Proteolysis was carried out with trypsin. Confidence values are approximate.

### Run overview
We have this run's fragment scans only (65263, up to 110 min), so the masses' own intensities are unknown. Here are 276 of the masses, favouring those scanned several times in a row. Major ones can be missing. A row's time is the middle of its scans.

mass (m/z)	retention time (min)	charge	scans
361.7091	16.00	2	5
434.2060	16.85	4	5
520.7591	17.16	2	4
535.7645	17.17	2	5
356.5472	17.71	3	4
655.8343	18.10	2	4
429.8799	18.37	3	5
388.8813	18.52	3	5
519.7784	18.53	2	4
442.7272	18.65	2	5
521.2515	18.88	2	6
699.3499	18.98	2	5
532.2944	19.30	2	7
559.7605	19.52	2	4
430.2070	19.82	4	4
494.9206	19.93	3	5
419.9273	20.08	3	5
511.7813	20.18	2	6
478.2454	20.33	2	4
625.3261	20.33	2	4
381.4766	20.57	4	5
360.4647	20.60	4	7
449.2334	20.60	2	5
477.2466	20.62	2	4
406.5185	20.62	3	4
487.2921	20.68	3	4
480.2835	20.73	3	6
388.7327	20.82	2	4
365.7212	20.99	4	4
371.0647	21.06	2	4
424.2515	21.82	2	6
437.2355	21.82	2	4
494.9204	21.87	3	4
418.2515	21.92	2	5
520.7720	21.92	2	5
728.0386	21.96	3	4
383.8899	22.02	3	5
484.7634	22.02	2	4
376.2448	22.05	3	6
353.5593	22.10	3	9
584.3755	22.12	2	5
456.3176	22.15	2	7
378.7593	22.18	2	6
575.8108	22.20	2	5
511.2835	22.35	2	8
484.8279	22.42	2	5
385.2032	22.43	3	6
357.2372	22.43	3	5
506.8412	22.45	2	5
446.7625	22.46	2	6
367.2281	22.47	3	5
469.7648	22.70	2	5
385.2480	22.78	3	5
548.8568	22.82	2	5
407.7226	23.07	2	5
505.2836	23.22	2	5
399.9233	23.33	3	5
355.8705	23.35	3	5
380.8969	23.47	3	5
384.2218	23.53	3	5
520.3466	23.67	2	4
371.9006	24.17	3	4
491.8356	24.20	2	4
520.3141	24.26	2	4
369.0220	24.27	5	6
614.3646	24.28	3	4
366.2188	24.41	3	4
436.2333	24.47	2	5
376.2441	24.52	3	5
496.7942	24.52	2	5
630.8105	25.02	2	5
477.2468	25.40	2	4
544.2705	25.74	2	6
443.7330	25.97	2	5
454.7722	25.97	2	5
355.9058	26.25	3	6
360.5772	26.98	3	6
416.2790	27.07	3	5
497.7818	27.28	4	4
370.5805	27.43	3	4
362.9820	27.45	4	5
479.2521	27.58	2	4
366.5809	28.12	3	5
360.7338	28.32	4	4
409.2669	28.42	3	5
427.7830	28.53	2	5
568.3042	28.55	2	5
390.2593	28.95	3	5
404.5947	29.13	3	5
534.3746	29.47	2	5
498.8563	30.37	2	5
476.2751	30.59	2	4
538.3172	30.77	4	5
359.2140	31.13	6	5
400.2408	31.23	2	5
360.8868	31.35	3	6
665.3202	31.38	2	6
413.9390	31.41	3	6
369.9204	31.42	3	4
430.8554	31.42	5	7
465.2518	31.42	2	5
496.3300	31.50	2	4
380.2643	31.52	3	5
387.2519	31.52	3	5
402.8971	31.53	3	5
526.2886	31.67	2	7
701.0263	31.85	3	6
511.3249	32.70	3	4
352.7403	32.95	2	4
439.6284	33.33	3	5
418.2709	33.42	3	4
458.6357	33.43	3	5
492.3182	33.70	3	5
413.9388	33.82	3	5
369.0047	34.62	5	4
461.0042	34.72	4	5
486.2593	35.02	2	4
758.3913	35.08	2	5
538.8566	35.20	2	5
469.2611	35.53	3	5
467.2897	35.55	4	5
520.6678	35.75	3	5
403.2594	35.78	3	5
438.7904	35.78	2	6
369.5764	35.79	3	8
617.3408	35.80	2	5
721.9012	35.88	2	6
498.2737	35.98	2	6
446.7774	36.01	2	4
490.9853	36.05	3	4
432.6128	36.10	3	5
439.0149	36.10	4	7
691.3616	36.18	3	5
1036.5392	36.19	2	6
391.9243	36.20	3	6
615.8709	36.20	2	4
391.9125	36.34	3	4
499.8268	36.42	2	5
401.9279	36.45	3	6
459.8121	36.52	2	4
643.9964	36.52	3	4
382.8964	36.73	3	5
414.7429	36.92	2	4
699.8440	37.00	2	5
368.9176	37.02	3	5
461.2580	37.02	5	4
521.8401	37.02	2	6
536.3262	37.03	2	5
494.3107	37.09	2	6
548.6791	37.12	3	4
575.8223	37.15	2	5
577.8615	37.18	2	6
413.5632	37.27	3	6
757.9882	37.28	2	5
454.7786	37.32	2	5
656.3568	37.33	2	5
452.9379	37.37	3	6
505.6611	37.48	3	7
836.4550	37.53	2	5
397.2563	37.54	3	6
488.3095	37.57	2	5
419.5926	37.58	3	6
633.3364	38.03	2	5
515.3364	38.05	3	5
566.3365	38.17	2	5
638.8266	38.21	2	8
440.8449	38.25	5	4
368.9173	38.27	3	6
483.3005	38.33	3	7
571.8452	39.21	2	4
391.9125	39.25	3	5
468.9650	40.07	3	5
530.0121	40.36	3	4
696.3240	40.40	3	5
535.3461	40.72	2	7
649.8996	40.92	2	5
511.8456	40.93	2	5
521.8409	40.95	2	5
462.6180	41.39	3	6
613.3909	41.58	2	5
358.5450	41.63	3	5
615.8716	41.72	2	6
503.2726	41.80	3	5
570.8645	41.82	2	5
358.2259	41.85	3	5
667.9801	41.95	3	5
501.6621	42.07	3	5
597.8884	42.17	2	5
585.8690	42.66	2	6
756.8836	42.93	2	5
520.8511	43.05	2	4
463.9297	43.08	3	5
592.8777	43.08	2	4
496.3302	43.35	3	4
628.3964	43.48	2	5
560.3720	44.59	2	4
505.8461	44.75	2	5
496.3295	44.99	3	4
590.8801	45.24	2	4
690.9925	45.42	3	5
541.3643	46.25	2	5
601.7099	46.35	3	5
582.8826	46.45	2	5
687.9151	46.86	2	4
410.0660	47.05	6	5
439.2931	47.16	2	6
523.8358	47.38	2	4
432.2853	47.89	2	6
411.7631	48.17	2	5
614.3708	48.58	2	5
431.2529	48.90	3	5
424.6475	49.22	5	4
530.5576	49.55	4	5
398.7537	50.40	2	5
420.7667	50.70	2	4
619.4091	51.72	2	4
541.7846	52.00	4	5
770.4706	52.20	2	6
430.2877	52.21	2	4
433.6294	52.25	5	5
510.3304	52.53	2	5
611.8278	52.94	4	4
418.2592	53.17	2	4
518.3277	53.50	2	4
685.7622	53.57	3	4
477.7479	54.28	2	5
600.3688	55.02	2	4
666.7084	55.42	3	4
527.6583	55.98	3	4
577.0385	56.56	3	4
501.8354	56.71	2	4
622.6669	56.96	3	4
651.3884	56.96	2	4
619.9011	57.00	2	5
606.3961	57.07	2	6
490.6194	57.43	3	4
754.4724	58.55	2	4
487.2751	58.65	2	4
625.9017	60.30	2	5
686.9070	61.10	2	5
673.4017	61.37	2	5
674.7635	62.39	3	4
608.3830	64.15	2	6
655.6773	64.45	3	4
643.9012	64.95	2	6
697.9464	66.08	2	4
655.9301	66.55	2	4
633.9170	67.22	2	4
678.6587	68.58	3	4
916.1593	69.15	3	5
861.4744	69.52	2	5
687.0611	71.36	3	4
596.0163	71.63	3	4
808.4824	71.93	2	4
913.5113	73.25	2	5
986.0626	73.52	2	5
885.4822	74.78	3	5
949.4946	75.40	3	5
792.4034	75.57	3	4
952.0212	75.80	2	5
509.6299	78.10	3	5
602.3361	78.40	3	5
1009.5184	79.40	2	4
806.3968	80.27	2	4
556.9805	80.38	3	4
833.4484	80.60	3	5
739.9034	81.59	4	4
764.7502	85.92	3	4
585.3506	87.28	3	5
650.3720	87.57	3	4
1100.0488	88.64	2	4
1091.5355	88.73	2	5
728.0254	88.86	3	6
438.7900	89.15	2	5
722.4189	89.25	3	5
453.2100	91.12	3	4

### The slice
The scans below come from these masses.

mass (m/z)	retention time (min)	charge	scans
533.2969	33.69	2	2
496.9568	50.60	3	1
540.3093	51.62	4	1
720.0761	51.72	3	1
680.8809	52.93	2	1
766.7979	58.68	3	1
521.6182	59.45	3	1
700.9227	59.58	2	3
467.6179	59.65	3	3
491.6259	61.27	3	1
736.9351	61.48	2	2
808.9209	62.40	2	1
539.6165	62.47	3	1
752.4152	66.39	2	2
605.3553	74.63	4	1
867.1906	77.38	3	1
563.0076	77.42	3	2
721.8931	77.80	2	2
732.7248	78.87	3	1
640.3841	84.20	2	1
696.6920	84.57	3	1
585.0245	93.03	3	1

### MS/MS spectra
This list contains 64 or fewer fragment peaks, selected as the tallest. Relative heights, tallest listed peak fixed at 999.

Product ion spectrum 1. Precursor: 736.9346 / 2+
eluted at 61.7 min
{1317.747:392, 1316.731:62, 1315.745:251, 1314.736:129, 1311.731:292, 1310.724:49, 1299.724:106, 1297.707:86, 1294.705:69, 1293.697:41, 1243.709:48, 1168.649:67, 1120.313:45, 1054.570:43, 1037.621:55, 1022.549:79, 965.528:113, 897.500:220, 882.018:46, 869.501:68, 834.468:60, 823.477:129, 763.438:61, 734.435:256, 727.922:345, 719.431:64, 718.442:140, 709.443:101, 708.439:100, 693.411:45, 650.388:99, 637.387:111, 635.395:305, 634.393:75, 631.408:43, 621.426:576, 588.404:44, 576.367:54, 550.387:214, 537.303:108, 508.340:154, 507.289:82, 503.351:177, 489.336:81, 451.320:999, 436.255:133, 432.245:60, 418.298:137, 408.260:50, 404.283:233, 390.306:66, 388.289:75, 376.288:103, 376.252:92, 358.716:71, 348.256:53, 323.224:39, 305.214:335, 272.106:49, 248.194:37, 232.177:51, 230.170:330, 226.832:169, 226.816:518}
Putative IDs: {"(+304.21)-MTISVEGK(+304.21)": 0.99}
Peak assignments:
- intact tag, 305.214
- a1, 408.260
- b1, 436.255
- y1, 451.320
- y2, 508.340
- b2, 537.303
- y3, 637.387
- b3, 650.388
- y4-H2O, 718.442
- y4-NH3, 719.431
- p-H2O++, 727.922
- y5, 823.477
- b6, 965.528
- b7, 1022.549
- y7, 1037.621

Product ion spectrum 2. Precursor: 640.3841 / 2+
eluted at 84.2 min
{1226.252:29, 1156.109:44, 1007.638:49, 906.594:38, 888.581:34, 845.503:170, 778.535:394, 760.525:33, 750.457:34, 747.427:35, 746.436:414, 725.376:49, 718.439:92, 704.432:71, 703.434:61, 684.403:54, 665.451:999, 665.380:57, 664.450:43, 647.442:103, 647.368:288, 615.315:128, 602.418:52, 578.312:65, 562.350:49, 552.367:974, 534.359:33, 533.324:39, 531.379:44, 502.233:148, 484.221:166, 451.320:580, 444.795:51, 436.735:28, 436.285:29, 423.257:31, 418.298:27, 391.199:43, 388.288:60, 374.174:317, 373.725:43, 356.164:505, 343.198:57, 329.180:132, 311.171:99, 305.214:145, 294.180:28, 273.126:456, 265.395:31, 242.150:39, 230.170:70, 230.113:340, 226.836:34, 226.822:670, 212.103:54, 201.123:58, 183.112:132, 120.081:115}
Putative IDs: {"(+42.01)-MVTQILTK(+304.21)": 0.99}
Peak assignments:
- int. VT-H2O, 183.112
- int. VT, 201.123
- int. TQ-H2O, 212.103
- int. TQ, 230.113
- int. QI, 242.150
- b2, 273.126
- intact tag, 305.214
- int. VTQ-H2O, 311.171
- int. VTQ, 329.180
- int. TQI, 343.198
- b3-H2O, 356.164
- b3, 374.174
- y5-H2O++, 444.795
- y1, 451.320
- b4-H2O, 484.221
- b4, 502.233
- y2-H2O, 534.359
- y2, 552.367
- b5, 615.315
- y3-H2O, 647.442
- y3, 665.451
- y4-H2O, 760.525
- y4, 778.535
- y5-H2O, 888.581
- y5, 906.594
- y6, 1007.638

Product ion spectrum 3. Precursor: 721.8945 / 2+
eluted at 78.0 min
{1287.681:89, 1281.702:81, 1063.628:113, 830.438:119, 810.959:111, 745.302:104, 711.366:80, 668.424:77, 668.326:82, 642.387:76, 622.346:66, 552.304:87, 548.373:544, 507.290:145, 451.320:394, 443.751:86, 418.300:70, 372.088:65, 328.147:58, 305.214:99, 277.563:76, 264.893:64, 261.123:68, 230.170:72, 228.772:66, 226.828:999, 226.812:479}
Putative IDs: no reliable match

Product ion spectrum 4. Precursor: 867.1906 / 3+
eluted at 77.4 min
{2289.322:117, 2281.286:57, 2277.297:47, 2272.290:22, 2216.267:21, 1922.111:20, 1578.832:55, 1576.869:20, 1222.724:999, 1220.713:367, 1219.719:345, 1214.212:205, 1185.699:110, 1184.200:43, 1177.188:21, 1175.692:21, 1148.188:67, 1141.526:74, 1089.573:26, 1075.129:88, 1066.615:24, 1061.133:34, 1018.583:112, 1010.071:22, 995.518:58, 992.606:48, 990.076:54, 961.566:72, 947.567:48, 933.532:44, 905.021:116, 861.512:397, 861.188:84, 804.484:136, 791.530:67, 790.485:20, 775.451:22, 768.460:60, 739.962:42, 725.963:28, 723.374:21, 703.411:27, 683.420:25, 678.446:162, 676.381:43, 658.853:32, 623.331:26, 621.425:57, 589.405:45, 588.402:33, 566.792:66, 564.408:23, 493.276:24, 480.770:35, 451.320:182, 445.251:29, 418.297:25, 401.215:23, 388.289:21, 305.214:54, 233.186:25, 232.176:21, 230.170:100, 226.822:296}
Putative IDs: {"(+304.21)-TRELEK(+304.21)LENSLGGIK(+304.21)": 0.99}
Peak assignments:
- intact tag, 305.214
- y1, 451.320
- y2, 564.408
- y3, 621.425
- y4, 678.446
- b6++, 683.420
- b7++, 739.962
- y5, 791.530
- b4, 804.484
- p-H2O+++, 861.188
- b9++, 861.512
- b10++, 905.021
- b5, 933.532
- b11++, 961.566
- b12++, 990.076
- y7, 992.606
- b13-NH3++, 1010.071
- b13++, 1018.583
- b14-NH3++, 1066.615
- b14++, 1075.129
- b11, 1922.111

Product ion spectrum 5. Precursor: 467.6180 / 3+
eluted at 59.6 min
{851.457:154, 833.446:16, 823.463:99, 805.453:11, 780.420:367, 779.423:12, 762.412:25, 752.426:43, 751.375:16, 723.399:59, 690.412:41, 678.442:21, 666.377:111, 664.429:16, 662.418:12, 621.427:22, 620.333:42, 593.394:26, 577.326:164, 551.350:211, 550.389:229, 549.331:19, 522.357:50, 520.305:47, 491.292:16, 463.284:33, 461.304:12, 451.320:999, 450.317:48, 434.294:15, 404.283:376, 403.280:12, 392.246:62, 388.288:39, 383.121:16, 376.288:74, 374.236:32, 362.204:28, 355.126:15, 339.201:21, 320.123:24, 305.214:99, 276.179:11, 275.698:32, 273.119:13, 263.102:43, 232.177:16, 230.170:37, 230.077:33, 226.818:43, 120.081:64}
Putative IDs: {"(+304.21)-VFN(+0.98)GGAVK(+304.21)": 0.99}
Peak assignments:
- immonium F, 120.081
- int. N(+0.98)GG, 230.077
- int. FN(+0.98), 263.102
- y2++, 275.698
- intact tag, 305.214
- int. FN(+0.98)G, 320.123
- a1, 376.288
- b1, 404.283
- y1-NH3, 434.294
- y1, 451.320
- y2, 550.389
- b2, 551.350
- y3, 621.427
- b3, 666.377
- y4, 678.442
- b4, 723.399
- a5, 752.426
- b5-H2O, 762.412
- b5, 780.420
- a6, 823.463
- b6-H2O, 833.446
- b6, 851.457

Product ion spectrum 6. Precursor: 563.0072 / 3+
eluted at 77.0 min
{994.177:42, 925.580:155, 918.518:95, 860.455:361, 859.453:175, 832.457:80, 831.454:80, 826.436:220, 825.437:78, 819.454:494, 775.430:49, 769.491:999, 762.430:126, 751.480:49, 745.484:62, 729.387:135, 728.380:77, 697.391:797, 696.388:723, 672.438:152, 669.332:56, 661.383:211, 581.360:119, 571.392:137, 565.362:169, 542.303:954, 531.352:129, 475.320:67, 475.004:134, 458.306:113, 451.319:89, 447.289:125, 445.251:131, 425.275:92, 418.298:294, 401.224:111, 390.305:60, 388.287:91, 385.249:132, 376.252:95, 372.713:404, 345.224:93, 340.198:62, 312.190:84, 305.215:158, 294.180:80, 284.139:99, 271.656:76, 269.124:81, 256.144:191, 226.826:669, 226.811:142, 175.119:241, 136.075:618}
Putative IDs: {"(+304.21)-AADVTGVPTLLVAR": 0.99}
Peak assignments:
- y1, 175.119
- int. PTL-H2O, 294.180
- intact tag, 305.215
- int. PTL, 312.190
- y3, 345.224
- b1, 376.252
- y7++, 385.249
- int. PTLL, 425.275
- b2, 447.289
- y4, 458.306
- y5, 571.392
- b4, 661.383
- y6, 672.438
- y7-H2O, 751.480
- b5, 762.430
- y7, 769.491
- b6, 819.454
- b7, 918.518
- y9, 925.580

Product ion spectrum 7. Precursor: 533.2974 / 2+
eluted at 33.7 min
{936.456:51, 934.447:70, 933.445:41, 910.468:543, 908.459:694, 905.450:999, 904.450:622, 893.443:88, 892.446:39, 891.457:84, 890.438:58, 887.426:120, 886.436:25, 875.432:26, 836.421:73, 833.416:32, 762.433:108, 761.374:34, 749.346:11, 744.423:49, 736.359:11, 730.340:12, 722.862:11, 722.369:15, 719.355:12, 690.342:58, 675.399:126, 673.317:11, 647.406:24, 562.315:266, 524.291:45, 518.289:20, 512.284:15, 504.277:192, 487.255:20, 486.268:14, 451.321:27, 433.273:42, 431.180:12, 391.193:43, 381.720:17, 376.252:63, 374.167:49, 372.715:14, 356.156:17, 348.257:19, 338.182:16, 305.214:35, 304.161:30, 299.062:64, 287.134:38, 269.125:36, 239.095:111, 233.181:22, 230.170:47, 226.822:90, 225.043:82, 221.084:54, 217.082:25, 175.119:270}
Putative IDs: {"(+304.21)-AGELSER": 0.99}
Peak assignments:
- y1, 175.119
- y2-NH3, 287.134
- y2, 304.161
- intact tag, 305.214
- a1, 348.257
- y3-NH3, 374.167
- b1, 376.252
- y3, 391.193
- b2, 433.273
- y4-H2O, 486.268
- y4-NH3, 487.255
- y4, 504.277
- p-H2O++, 524.291
- b3, 562.315
- a4, 647.406
- y6-NH3, 673.317
- b4, 675.399
- y6, 690.342
- b5-H2O, 744.423
- b5, 762.433

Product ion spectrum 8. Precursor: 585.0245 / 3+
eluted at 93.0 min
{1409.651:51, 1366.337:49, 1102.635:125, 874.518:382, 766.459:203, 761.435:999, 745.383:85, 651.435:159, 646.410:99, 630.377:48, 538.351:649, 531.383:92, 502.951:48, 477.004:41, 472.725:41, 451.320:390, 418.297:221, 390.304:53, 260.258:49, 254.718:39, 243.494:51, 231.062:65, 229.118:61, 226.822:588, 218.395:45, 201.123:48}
Putative IDs: {"(+304.21)-IIDDILDLSK(+304.21)": 0.80, "(+304.21)-LIDDILDISK(+304.21)": 0.15}
I/L variants: identical fragment masses.
Peak assignments for the first candidate:
- int. LS, 201.123
- int. ID, 229.118
- int. DD, 231.062
- a1, 390.304
- b1, 418.297
- y1, 451.320
- b2, 531.383
- y2, 538.351
- b3, 646.410
- y3, 651.435
- b4, 761.435
- y4, 766.459
- b5, 874.518
- b7, 1102.635

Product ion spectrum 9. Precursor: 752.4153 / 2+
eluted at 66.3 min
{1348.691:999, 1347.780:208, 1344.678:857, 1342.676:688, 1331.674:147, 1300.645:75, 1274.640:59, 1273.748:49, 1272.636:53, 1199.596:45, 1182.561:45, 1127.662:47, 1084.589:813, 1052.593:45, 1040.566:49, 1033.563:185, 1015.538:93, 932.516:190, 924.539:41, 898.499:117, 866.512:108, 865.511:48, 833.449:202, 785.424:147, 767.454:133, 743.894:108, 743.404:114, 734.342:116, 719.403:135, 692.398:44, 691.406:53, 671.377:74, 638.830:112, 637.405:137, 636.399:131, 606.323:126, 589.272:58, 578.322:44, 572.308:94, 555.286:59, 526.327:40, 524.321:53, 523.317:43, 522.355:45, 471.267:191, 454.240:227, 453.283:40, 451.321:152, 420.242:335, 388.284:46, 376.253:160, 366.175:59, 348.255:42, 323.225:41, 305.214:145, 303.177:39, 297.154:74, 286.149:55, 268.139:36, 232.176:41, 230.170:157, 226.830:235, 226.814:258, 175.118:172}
Putative IDs: {"(+304.21)-DWLNVTPAQR": 0.99}
Peak assignments:
- y1, 175.118
- y2-NH3, 286.149
- int. PAQ, 297.154
- y2, 303.177
- intact tag, 305.214
- b1, 420.242
- y4-NH3, 454.240
- y4, 471.267
- y5-NH3, 555.286
- y5, 572.308
- a2, 578.322
- b2, 606.323
- y6, 671.377
- a3, 691.406
- b3, 719.403
- p-H2O++, 743.404
- p-NH3++, 743.894
- y7, 785.424
- b4, 833.449
- b5, 932.516
- b6, 1033.563
- y9, 1084.589

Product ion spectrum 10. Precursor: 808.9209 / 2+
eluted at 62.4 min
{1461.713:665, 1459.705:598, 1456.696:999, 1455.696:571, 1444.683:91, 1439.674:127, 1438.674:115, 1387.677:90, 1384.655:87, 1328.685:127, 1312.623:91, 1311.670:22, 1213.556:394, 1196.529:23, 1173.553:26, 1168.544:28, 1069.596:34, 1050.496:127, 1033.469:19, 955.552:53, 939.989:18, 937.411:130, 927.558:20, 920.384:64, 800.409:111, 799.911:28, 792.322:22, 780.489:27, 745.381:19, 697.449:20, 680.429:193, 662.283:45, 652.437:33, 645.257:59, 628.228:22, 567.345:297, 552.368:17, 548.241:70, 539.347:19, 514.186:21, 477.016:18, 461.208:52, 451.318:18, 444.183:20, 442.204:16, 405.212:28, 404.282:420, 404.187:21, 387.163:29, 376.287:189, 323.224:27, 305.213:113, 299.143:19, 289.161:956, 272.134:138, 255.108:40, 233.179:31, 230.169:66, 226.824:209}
Putative IDs: {"(+304.21)-VYIQFNSGDNR": 0.99}
Peak assignments:
- y2-NH3, 272.134
- y2, 289.161
- intact tag, 305.213
- a1, 376.287
- y3-NH3, 387.163
- y3, 404.187
- b1, 404.282
- int. YIQ, 405.212
- y4-NH3, 444.183
- y4, 461.208
- a2, 539.347
- y5, 548.241
- b2, 567.345
- y6-NH3, 645.257
- a3, 652.437
- y6, 662.283
- b3, 680.429
- y7-NH3, 792.322
- p-H2O++, 799.911
- p-NH3++, 800.409
- y8-NH3, 920.384
- a5, 927.558
- y8, 937.411
- b5, 955.552
- y9-NH3, 1033.469
- y9, 1050.496
- b6, 1069.596
- y10-NH3, 1196.529
- y10, 1213.556
- b9, 1328.685

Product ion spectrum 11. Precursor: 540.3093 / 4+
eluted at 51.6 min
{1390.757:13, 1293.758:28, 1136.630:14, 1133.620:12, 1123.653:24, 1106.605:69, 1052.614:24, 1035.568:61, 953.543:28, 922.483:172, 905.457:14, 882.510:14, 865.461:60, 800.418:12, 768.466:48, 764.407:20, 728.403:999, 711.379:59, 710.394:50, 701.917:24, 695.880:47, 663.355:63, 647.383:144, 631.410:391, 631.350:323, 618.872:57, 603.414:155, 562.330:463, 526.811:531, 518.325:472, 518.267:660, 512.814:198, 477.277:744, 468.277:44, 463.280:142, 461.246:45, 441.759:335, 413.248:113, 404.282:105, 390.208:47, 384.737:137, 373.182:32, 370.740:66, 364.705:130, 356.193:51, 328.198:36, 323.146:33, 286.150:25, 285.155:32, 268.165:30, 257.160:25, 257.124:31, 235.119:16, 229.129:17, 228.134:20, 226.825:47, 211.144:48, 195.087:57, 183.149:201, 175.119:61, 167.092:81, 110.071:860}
Putative IDs: {"(+304.21)-VNIHGGAVAIGHPIGASGAR": 0.99}
Peak assignments:
- immonium H, 110.071
- int. HG-CO, 167.092
- y1, 175.119
- int. PI-CO, 183.149
- int. HG, 195.087
- int. PI, 211.144
- int. NI, 228.134
- y2-NH3, 229.129
- int. HP, 235.119
- int. PIG, 268.165
- int. GGAV, 285.155
- y3-NH3, 286.150
- int. HGGA, 323.146
- y8-NH3++, 356.193
- y8++, 364.705
- y4-NH3, 373.182
- b4++, 384.737
- y4, 390.208
- b1, 404.282
- b5++, 413.248
- b6++, 441.759
- y5, 461.246
- b7++, 477.277
- y6, 518.267
- b2, 518.325
- b8++, 526.811
- b9++, 562.330
- a3, 603.414
- b10++, 618.872
- y7, 631.350
- b3, 631.410
- b11++, 647.383
- y16++, 695.880
- y8-H2O, 710.394
- y8-NH3, 711.379
- y8, 728.403
- y17++, 764.407
- b4, 768.466
- y9, 865.461
- b6, 882.510
- y10-NH3, 905.457
- y10, 922.483
- b7, 953.543
- y11, 1035.568
- b8, 1052.614
- y12, 1106.605
- b9, 1123.653
- b11, 1293.758
- y16, 1390.757

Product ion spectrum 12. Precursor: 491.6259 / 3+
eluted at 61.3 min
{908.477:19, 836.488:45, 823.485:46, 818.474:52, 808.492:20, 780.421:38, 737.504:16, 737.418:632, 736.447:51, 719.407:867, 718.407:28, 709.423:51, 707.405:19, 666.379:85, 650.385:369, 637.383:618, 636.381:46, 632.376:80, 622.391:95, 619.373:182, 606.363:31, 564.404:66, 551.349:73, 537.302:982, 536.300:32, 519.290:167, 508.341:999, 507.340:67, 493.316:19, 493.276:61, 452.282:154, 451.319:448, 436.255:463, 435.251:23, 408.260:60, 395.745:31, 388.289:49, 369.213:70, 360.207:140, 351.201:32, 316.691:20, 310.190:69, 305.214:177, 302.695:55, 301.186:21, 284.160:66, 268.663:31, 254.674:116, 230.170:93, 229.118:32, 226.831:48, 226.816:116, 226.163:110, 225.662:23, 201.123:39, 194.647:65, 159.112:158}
The same neutral mass as scan 1, at another charge and at about the same time. The peaks in common include scan 1's b1, b2, b3, y1, y2, y3 and y5.
Putative IDs: {"(+304.21)-MTISVEGK(+304.21)": 0.99}
Peak assignments:
- int. IS, 201.123
- y1++, 226.163
- int. VE, 229.118
- y2++, 254.674
- intact tag, 305.214
- y3-H2O++, 310.190
- a1, 408.260
- b1, 436.255
- y1, 451.319
- y2, 508.341
- b2-H2O, 519.290
- b2, 537.302
- y3-H2O, 619.373
- a3, 622.391
- b3-H2O, 632.376
- y3, 637.383
- b3, 650.385
- a4, 709.423
- b4-H2O, 719.407
- y4, 736.447
- b4, 737.418
- a5, 808.492
- b5-H2O, 818.474
- y5, 823.485
- b5, 836.488

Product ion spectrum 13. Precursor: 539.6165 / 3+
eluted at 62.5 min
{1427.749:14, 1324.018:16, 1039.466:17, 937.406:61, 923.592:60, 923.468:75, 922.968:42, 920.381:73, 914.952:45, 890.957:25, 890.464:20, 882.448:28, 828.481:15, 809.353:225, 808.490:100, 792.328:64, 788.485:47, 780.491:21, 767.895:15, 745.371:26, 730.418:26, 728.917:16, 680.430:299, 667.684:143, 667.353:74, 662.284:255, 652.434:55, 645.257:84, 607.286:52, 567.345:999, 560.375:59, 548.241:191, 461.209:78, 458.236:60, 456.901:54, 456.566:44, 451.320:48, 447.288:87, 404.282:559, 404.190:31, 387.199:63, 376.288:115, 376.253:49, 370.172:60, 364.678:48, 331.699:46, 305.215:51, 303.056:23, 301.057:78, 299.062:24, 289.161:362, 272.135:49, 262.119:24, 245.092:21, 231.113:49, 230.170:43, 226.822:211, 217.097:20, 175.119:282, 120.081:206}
The same neutral mass as scan 10, in a different charge state and at about the same time. Recurring here: scan 10's b2, b3, y2, y3, y4, y5, y6 and y8.
Putative IDs: {"(+304.21)-VYIQFNSGDNR": 0.99}
Peak assignments:
- immonium F, 120.081
- y1, 175.119
- int. FN, 262.119
- y2-NH3, 272.135
- y2, 289.161
- intact tag, 305.215
- a1, 376.288
- y3, 404.190
- b1, 404.282
- y4, 461.209
- y5, 548.241
- b2, 567.345
- y10++, 607.286
- y6-NH3, 645.257
- a3, 652.434
- y6, 662.284
- b3, 680.430
- a4, 780.491
- y7-NH3, 792.328
- b4, 808.490
- y7, 809.353
- y8-NH3, 920.381
- y8, 937.406

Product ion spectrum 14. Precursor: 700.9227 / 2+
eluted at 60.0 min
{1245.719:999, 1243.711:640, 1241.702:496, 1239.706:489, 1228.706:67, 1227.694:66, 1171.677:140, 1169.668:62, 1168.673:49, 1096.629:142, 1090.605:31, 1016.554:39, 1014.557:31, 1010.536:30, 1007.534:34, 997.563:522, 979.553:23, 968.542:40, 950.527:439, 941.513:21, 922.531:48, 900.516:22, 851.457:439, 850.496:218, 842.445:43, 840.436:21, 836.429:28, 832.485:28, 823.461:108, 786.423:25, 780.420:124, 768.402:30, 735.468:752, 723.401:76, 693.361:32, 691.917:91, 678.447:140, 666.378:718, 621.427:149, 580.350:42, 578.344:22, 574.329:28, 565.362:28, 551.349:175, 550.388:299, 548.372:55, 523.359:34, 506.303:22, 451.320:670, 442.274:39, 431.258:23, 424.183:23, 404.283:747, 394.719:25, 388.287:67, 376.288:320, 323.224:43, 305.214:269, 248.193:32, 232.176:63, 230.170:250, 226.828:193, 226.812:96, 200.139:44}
Same neutral mass as scan 5, in a different charge state and at about the same time. Recurring here: scan 5's b3, b4, b5, b6, y1, y2, y3 and y4.
Putative IDs: {"(+304.21)-VFN(+0.98)GGAVK(+304.21)": 0.99}
Peak assignments:
- intact tag, 305.214
- a1, 376.288
- b1, 404.283
- y1, 451.320
- a2, 523.359
- y2, 550.388
- b2, 551.349
- y3, 621.427
- b3, 666.378
- y4, 678.447
- p-H2O++, 691.917
- b4, 723.401
- y5, 735.468
- b5, 780.420
- a6, 823.461
- y6, 850.496
- b6, 851.457
- a7, 922.531
- b7, 950.527
- y7, 997.563

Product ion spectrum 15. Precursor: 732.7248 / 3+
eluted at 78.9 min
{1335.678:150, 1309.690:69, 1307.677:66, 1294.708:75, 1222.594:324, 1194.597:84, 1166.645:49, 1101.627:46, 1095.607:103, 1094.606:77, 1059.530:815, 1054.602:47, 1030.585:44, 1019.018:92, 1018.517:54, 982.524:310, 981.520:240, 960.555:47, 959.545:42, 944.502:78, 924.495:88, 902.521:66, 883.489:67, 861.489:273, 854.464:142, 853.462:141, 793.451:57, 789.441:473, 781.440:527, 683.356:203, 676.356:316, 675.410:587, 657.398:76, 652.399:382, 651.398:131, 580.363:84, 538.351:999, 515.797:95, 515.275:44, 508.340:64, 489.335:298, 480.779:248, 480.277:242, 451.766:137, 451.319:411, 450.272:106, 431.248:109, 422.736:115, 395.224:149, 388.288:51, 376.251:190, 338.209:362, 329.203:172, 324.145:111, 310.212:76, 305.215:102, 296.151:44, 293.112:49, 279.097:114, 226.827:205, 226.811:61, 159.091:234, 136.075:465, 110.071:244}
Putative IDs: {"(+304.21)-ALYEYDYIWHSK(+304.21)": 0.99}
Peak assignments:
- immonium H, 110.071
- immonium Y, 136.075
- immonium W, 159.091
- int. YD, 279.097
- int. YE, 293.112
- int. WH-CO, 296.151
- intact tag, 305.215
- int. WH, 324.145
- y3-H2O++, 329.203
- y3++, 338.209
- b1, 376.251
- y4-NH3++, 422.736
- y4++, 431.248
- y1, 451.319
- b2, 489.335
- y2, 538.351
- b3, 652.399
- y3-H2O, 657.398
- y3, 675.410
- b4, 781.440
- y4, 861.489
- b5, 944.502
- b6, 1059.530
- a7, 1194.597
- b7, 1222.594
- a8, 1307.677
- b8, 1335.678

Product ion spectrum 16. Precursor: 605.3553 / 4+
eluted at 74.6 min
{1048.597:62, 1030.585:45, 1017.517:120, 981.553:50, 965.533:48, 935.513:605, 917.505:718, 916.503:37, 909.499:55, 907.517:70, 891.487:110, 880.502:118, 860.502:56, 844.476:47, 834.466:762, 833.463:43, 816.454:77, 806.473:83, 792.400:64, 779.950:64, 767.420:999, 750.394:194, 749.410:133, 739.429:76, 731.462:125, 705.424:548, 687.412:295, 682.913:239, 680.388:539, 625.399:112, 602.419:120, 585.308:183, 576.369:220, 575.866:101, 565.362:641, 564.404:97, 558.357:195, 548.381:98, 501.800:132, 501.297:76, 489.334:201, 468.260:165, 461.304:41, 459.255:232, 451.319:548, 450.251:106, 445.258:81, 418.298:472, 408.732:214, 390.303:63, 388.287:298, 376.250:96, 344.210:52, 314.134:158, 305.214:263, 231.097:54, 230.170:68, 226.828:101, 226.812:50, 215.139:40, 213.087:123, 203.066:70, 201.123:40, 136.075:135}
Putative IDs: {"(+304.21)-ALLEEGHDVYALVRPK(+304.21)": 0.99}
Peak assignments:
- immonium Y, 136.075
- intact tag, 305.214
- b1, 376.250
- y1, 451.319
- b2, 489.334
- y10+++, 501.297
- y7++, 575.866
- b8++, 585.308
- b3, 602.419
- y8++, 625.399
- y9++, 682.913
- b4, 731.462
- y11++, 779.950
- y12++, 844.476
- b5, 860.502
- y14++, 965.533

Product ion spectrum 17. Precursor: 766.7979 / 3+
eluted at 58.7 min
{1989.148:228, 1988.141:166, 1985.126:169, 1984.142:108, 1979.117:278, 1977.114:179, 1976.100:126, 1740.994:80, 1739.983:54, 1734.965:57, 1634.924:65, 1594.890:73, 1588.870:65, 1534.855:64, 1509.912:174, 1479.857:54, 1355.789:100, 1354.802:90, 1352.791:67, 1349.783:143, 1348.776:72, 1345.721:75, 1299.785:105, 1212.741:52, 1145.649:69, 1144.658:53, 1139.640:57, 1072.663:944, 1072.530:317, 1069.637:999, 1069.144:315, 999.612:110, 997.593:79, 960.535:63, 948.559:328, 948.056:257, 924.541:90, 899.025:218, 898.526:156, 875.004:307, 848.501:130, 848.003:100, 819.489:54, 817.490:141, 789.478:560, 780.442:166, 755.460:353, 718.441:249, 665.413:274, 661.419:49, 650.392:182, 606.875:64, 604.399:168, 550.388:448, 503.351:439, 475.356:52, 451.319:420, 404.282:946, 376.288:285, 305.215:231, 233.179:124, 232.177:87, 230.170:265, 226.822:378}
Putative IDs: {"(+304.21)-VVTGGAPISK(+304.21)DDVK(+304.21)": 0.99}
Peak assignments:
- intact tag, 305.215
- a1, 376.288
- b1, 404.282
- y1, 451.319
- a2, 475.356
- b2, 503.351
- y2, 550.388
- b3, 604.399
- y5++, 606.875
- y6++, 650.392
- b4, 661.419
- y3, 665.413
- b5, 718.441
- y8++, 755.460
- y4, 780.442
- b6, 789.478
- b11++, 817.490
- y10++, 819.489
- y11++, 848.003
- y11++ 13C, 848.501
- b12++, 875.004
- y12++, 898.526
- y12++ 13C, 899.025
- b13++, 924.541
- y13++, 948.056
- y13++ 13C, 948.559
- int. PISK(+304.21)DD, 960.535
- b8, 999.612
- y5, 1212.741
- y6, 1299.785
- y8, 1509.912

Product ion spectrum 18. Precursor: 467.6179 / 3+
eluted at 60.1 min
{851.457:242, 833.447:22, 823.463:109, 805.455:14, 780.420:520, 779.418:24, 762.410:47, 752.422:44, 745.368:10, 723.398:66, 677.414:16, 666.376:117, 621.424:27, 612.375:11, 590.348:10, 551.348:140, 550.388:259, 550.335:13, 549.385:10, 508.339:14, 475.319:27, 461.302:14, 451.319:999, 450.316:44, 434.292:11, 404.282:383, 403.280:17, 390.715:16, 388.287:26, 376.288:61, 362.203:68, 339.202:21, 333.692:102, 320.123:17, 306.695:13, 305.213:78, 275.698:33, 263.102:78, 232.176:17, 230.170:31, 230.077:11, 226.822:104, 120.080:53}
Same precursor as scan 5 and at about the same time. The peaks in common include that scan's b3, b4, b5, b6, y1, y2, y2++ and y3.
Putative IDs: {"(+304.21)-VFN(+0.98)GGAVK(+304.21)": 0.99}
Peak assignments:
- immonium F, 120.080
- int. N(+0.98)GG, 230.077
- int. FN(+0.98), 263.102
- y2++, 275.698
- intact tag, 305.213
- int. FN(+0.98)G, 320.123
- a1, 376.288
- b1, 404.282
- y1-NH3, 434.292
- y1, 451.319
- y2, 550.388
- b2, 551.348
- y3, 621.424
- b3, 666.376
- b4, 723.398
- a5, 752.422
- b5-H2O, 762.410
- b5, 780.420
- a6, 823.463
- b6-H2O, 833.447
- b6, 851.457

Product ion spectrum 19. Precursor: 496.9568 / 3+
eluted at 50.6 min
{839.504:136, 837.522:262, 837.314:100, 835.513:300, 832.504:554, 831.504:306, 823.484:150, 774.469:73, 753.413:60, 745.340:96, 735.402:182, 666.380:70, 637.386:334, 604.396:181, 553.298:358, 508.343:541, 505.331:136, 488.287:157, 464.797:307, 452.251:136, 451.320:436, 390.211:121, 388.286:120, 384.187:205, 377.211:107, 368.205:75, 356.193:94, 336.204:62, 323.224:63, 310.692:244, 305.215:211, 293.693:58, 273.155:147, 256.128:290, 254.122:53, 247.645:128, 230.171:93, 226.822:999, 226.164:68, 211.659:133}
Compared with scan 12, this peptide measures about 15.99 Da heavier. Recurring here: scan 12's y1, y1++, y2, y3 and y5. Shifted by that mass: scan 12's b1 to 452.251, b2 to 553.298, b3 to 666.380, b4 to 753.413.
Putative IDs: {"(+304.21)-M(+15.99)TISVEGK(+304.21)": 0.99}
Peak assignments:
- y1++, 226.164
- intact tag, 305.215
- y1, 451.320
- b1, 452.251
- y2, 508.343
- b2, 553.298
- y3, 637.386
- b3, 666.380
- b4-H2O, 735.402
- b4, 753.413
- y5, 823.484

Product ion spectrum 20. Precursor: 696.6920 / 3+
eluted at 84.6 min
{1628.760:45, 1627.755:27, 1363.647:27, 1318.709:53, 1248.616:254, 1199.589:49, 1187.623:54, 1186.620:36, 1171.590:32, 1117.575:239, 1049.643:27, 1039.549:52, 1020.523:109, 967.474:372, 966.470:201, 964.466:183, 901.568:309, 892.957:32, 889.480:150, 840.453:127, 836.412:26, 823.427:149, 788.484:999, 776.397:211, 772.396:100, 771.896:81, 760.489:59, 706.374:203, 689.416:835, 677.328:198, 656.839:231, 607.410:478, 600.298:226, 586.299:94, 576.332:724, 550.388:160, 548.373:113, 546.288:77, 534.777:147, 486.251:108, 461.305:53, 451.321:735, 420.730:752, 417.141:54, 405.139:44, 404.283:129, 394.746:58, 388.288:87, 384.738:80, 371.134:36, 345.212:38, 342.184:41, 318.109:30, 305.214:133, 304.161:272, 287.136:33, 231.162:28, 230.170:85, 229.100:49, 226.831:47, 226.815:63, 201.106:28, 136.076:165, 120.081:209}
Putative IDs: {"(+304.21)-RYTDMPMLVMLEER": 0.99}
Peak assignments:
- immonium Y, 136.076
- b1++, 231.162
- y2-NH3, 287.136
- y2, 304.161
- intact tag, 305.214
- int. PML, 342.184
- b4++, 420.730
- b5++, 486.251
- b6++, 534.777
- y4, 546.288
- b7++, 600.298
- b8++, 656.839
- y5, 677.328
- b9++, 706.374
- b10++, 771.896
- b10++ 13C, 772.396
- y6, 776.397
- b4-NH3, 823.427
- b4, 840.453
- y7, 889.480
- b12++, 892.957
- y8, 1020.523
- y9, 1117.575
- a7, 1171.590
- b7, 1199.589
- y10, 1248.616
- y11, 1363.647
- y13, 1627.755
- y13 13C, 1628.760

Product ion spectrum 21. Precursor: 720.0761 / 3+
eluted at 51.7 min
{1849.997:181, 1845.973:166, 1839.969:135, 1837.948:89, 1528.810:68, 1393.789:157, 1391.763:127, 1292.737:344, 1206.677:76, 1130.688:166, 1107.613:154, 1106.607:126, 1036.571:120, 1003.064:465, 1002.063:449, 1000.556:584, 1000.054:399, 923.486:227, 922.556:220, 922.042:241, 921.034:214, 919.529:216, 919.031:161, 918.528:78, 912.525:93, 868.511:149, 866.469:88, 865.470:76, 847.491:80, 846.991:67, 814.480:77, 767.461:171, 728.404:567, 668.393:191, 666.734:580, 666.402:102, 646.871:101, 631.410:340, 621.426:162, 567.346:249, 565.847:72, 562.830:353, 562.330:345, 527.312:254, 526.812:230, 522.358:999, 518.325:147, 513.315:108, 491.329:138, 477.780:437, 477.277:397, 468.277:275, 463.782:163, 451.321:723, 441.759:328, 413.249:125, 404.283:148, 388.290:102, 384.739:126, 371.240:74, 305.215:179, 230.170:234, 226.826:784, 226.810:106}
Same neutral mass as scan 11, at another charge and at about the same time. Shared peaks include scan 11's b5++, b6++, b7++, b8++, b9++, y8, y9 and y12.
Putative IDs: {"(+304.21)-VNIHGGAVAIGHPIGASGAR": 0.99}
Peak assignments:
- intact tag, 305.215
- b4++, 384.739
- b1, 404.283
- b5++, 413.249
- b6++, 441.759
- b7-H2O++, 468.277
- b7++, 477.277
- b7++ 13C, 477.780
- b2, 518.325
- b8++, 526.812
- b8++ 13C, 527.312
- b9++, 562.330
- b9++ 13C, 562.830
- b3, 631.410
- y8, 728.404
- y9, 865.470
- b17-H2O++, 919.529
- y12, 1106.607
- y12 13C, 1107.613

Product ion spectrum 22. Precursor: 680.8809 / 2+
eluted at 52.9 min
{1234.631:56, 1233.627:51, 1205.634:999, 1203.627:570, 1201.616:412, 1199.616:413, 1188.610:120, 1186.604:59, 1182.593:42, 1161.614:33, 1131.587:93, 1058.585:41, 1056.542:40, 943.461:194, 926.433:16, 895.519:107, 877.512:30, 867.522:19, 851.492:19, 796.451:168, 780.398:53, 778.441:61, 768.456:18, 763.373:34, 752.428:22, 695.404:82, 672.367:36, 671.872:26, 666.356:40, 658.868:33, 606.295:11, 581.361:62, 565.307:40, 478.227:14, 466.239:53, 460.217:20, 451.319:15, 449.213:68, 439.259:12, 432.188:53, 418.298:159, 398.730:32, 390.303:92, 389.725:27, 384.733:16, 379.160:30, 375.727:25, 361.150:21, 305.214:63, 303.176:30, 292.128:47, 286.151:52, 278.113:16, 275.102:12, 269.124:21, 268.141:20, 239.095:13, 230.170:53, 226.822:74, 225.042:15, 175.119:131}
Putative IDs: {"(+304.21)-IYNTVYQR": 0.99}
Peak assignments:
- y1, 175.119
- y2-NH3, 286.151
- y2, 303.176
- intact tag, 305.214
- int. YNT-H2O, 361.150
- int. YNT, 379.160
- a1, 390.303
- b1, 418.298
- y3-NH3, 449.213
- y3, 466.239
- int. YNTV, 478.227
- y4, 565.307
- b2, 581.361
- y5, 666.356
- p-H2O++, 671.872
- p-NH3++, 672.367
- b3, 695.404
- y6-NH3, 763.373
- a4, 768.456
- b4-H2O, 778.441
- y6, 780.398
- b4, 796.451
- a5, 867.522
- b5-H2O, 877.512
- b5, 895.519
- y7-NH3, 926.433
- y7, 943.461
- b6, 1058.585

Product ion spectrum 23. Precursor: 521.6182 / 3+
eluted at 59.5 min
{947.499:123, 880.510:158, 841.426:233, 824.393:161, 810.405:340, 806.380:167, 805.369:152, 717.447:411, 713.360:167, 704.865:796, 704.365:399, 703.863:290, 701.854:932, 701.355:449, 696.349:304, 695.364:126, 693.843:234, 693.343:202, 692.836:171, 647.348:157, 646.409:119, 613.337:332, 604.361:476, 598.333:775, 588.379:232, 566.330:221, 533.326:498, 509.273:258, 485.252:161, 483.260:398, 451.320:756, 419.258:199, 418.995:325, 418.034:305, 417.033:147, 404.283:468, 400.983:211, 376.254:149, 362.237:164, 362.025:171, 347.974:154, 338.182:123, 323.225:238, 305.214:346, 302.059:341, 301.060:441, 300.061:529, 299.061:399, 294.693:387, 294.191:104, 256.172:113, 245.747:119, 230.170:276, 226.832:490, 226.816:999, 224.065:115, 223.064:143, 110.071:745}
Putative IDs: {"(+304.21)-GGFRQDLFYR": 0.99}
Peak assignments:
- intact tag, 305.214
- y2, 338.182
- b1, 362.237
- b2, 419.258
- b6++, 483.260
- y3, 485.252
- b3, 566.330
- y4, 598.333
- b8++, 613.337
- y5-H2O, 695.364
- y5, 713.360
- y6-NH3, 824.393
- y6, 841.426
- b6-H2O, 947.499

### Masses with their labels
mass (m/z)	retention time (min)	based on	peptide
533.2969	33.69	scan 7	(+304.21)-AGELSER
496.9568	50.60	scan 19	(+304.21)-M(+15.99)TISVEGK(+304.21)
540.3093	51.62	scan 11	(+304.21)-VNIHGGAVAIGHPIGASGAR
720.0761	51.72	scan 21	(+304.21)-VNIHGGAVAIGHPIGASGAR
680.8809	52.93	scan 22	(+304.21)-IYNTVYQR
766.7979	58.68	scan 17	(+304.21)-VVTGGAPISK(+304.21)DDVK(+304.21)
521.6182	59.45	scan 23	(+304.21)-GGFRQDLFYR
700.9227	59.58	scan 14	(+304.21)-VFN(+0.98)GGAVK(+304.21)
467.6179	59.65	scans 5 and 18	(+304.21)-VFN(+0.98)GGAVK(+304.21)
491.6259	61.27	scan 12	(+304.21)-MTISVEGK(+304.21)
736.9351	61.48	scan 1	(+304.21)-MTISVEGK(+304.21)
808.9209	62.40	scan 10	(+304.21)-VYIQFNSGDNR
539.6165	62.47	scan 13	(+304.21)-VYIQFNSGDNR
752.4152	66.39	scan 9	(+304.21)-DWLNVTPAQR
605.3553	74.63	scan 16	(+304.21)-ALLEEGHDVYALVRPK(+304.21)
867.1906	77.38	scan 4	(+304.21)-TRELEK(+304.21)LENSLGGIK(+304.21)
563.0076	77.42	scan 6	(+304.21)-AADVTGVPTLLVAR
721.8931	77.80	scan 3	unlabelled
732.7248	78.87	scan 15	(+304.21)-ALYEYDYIWHSK(+304.21)
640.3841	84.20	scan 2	(+42.01)-MVTQILTK(+304.21)
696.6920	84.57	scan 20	(+304.21)-RYTDMPMLVMLEER
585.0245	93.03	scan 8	(+304.21)-IIDDILDLSK(+304.21) (I or L uncertain)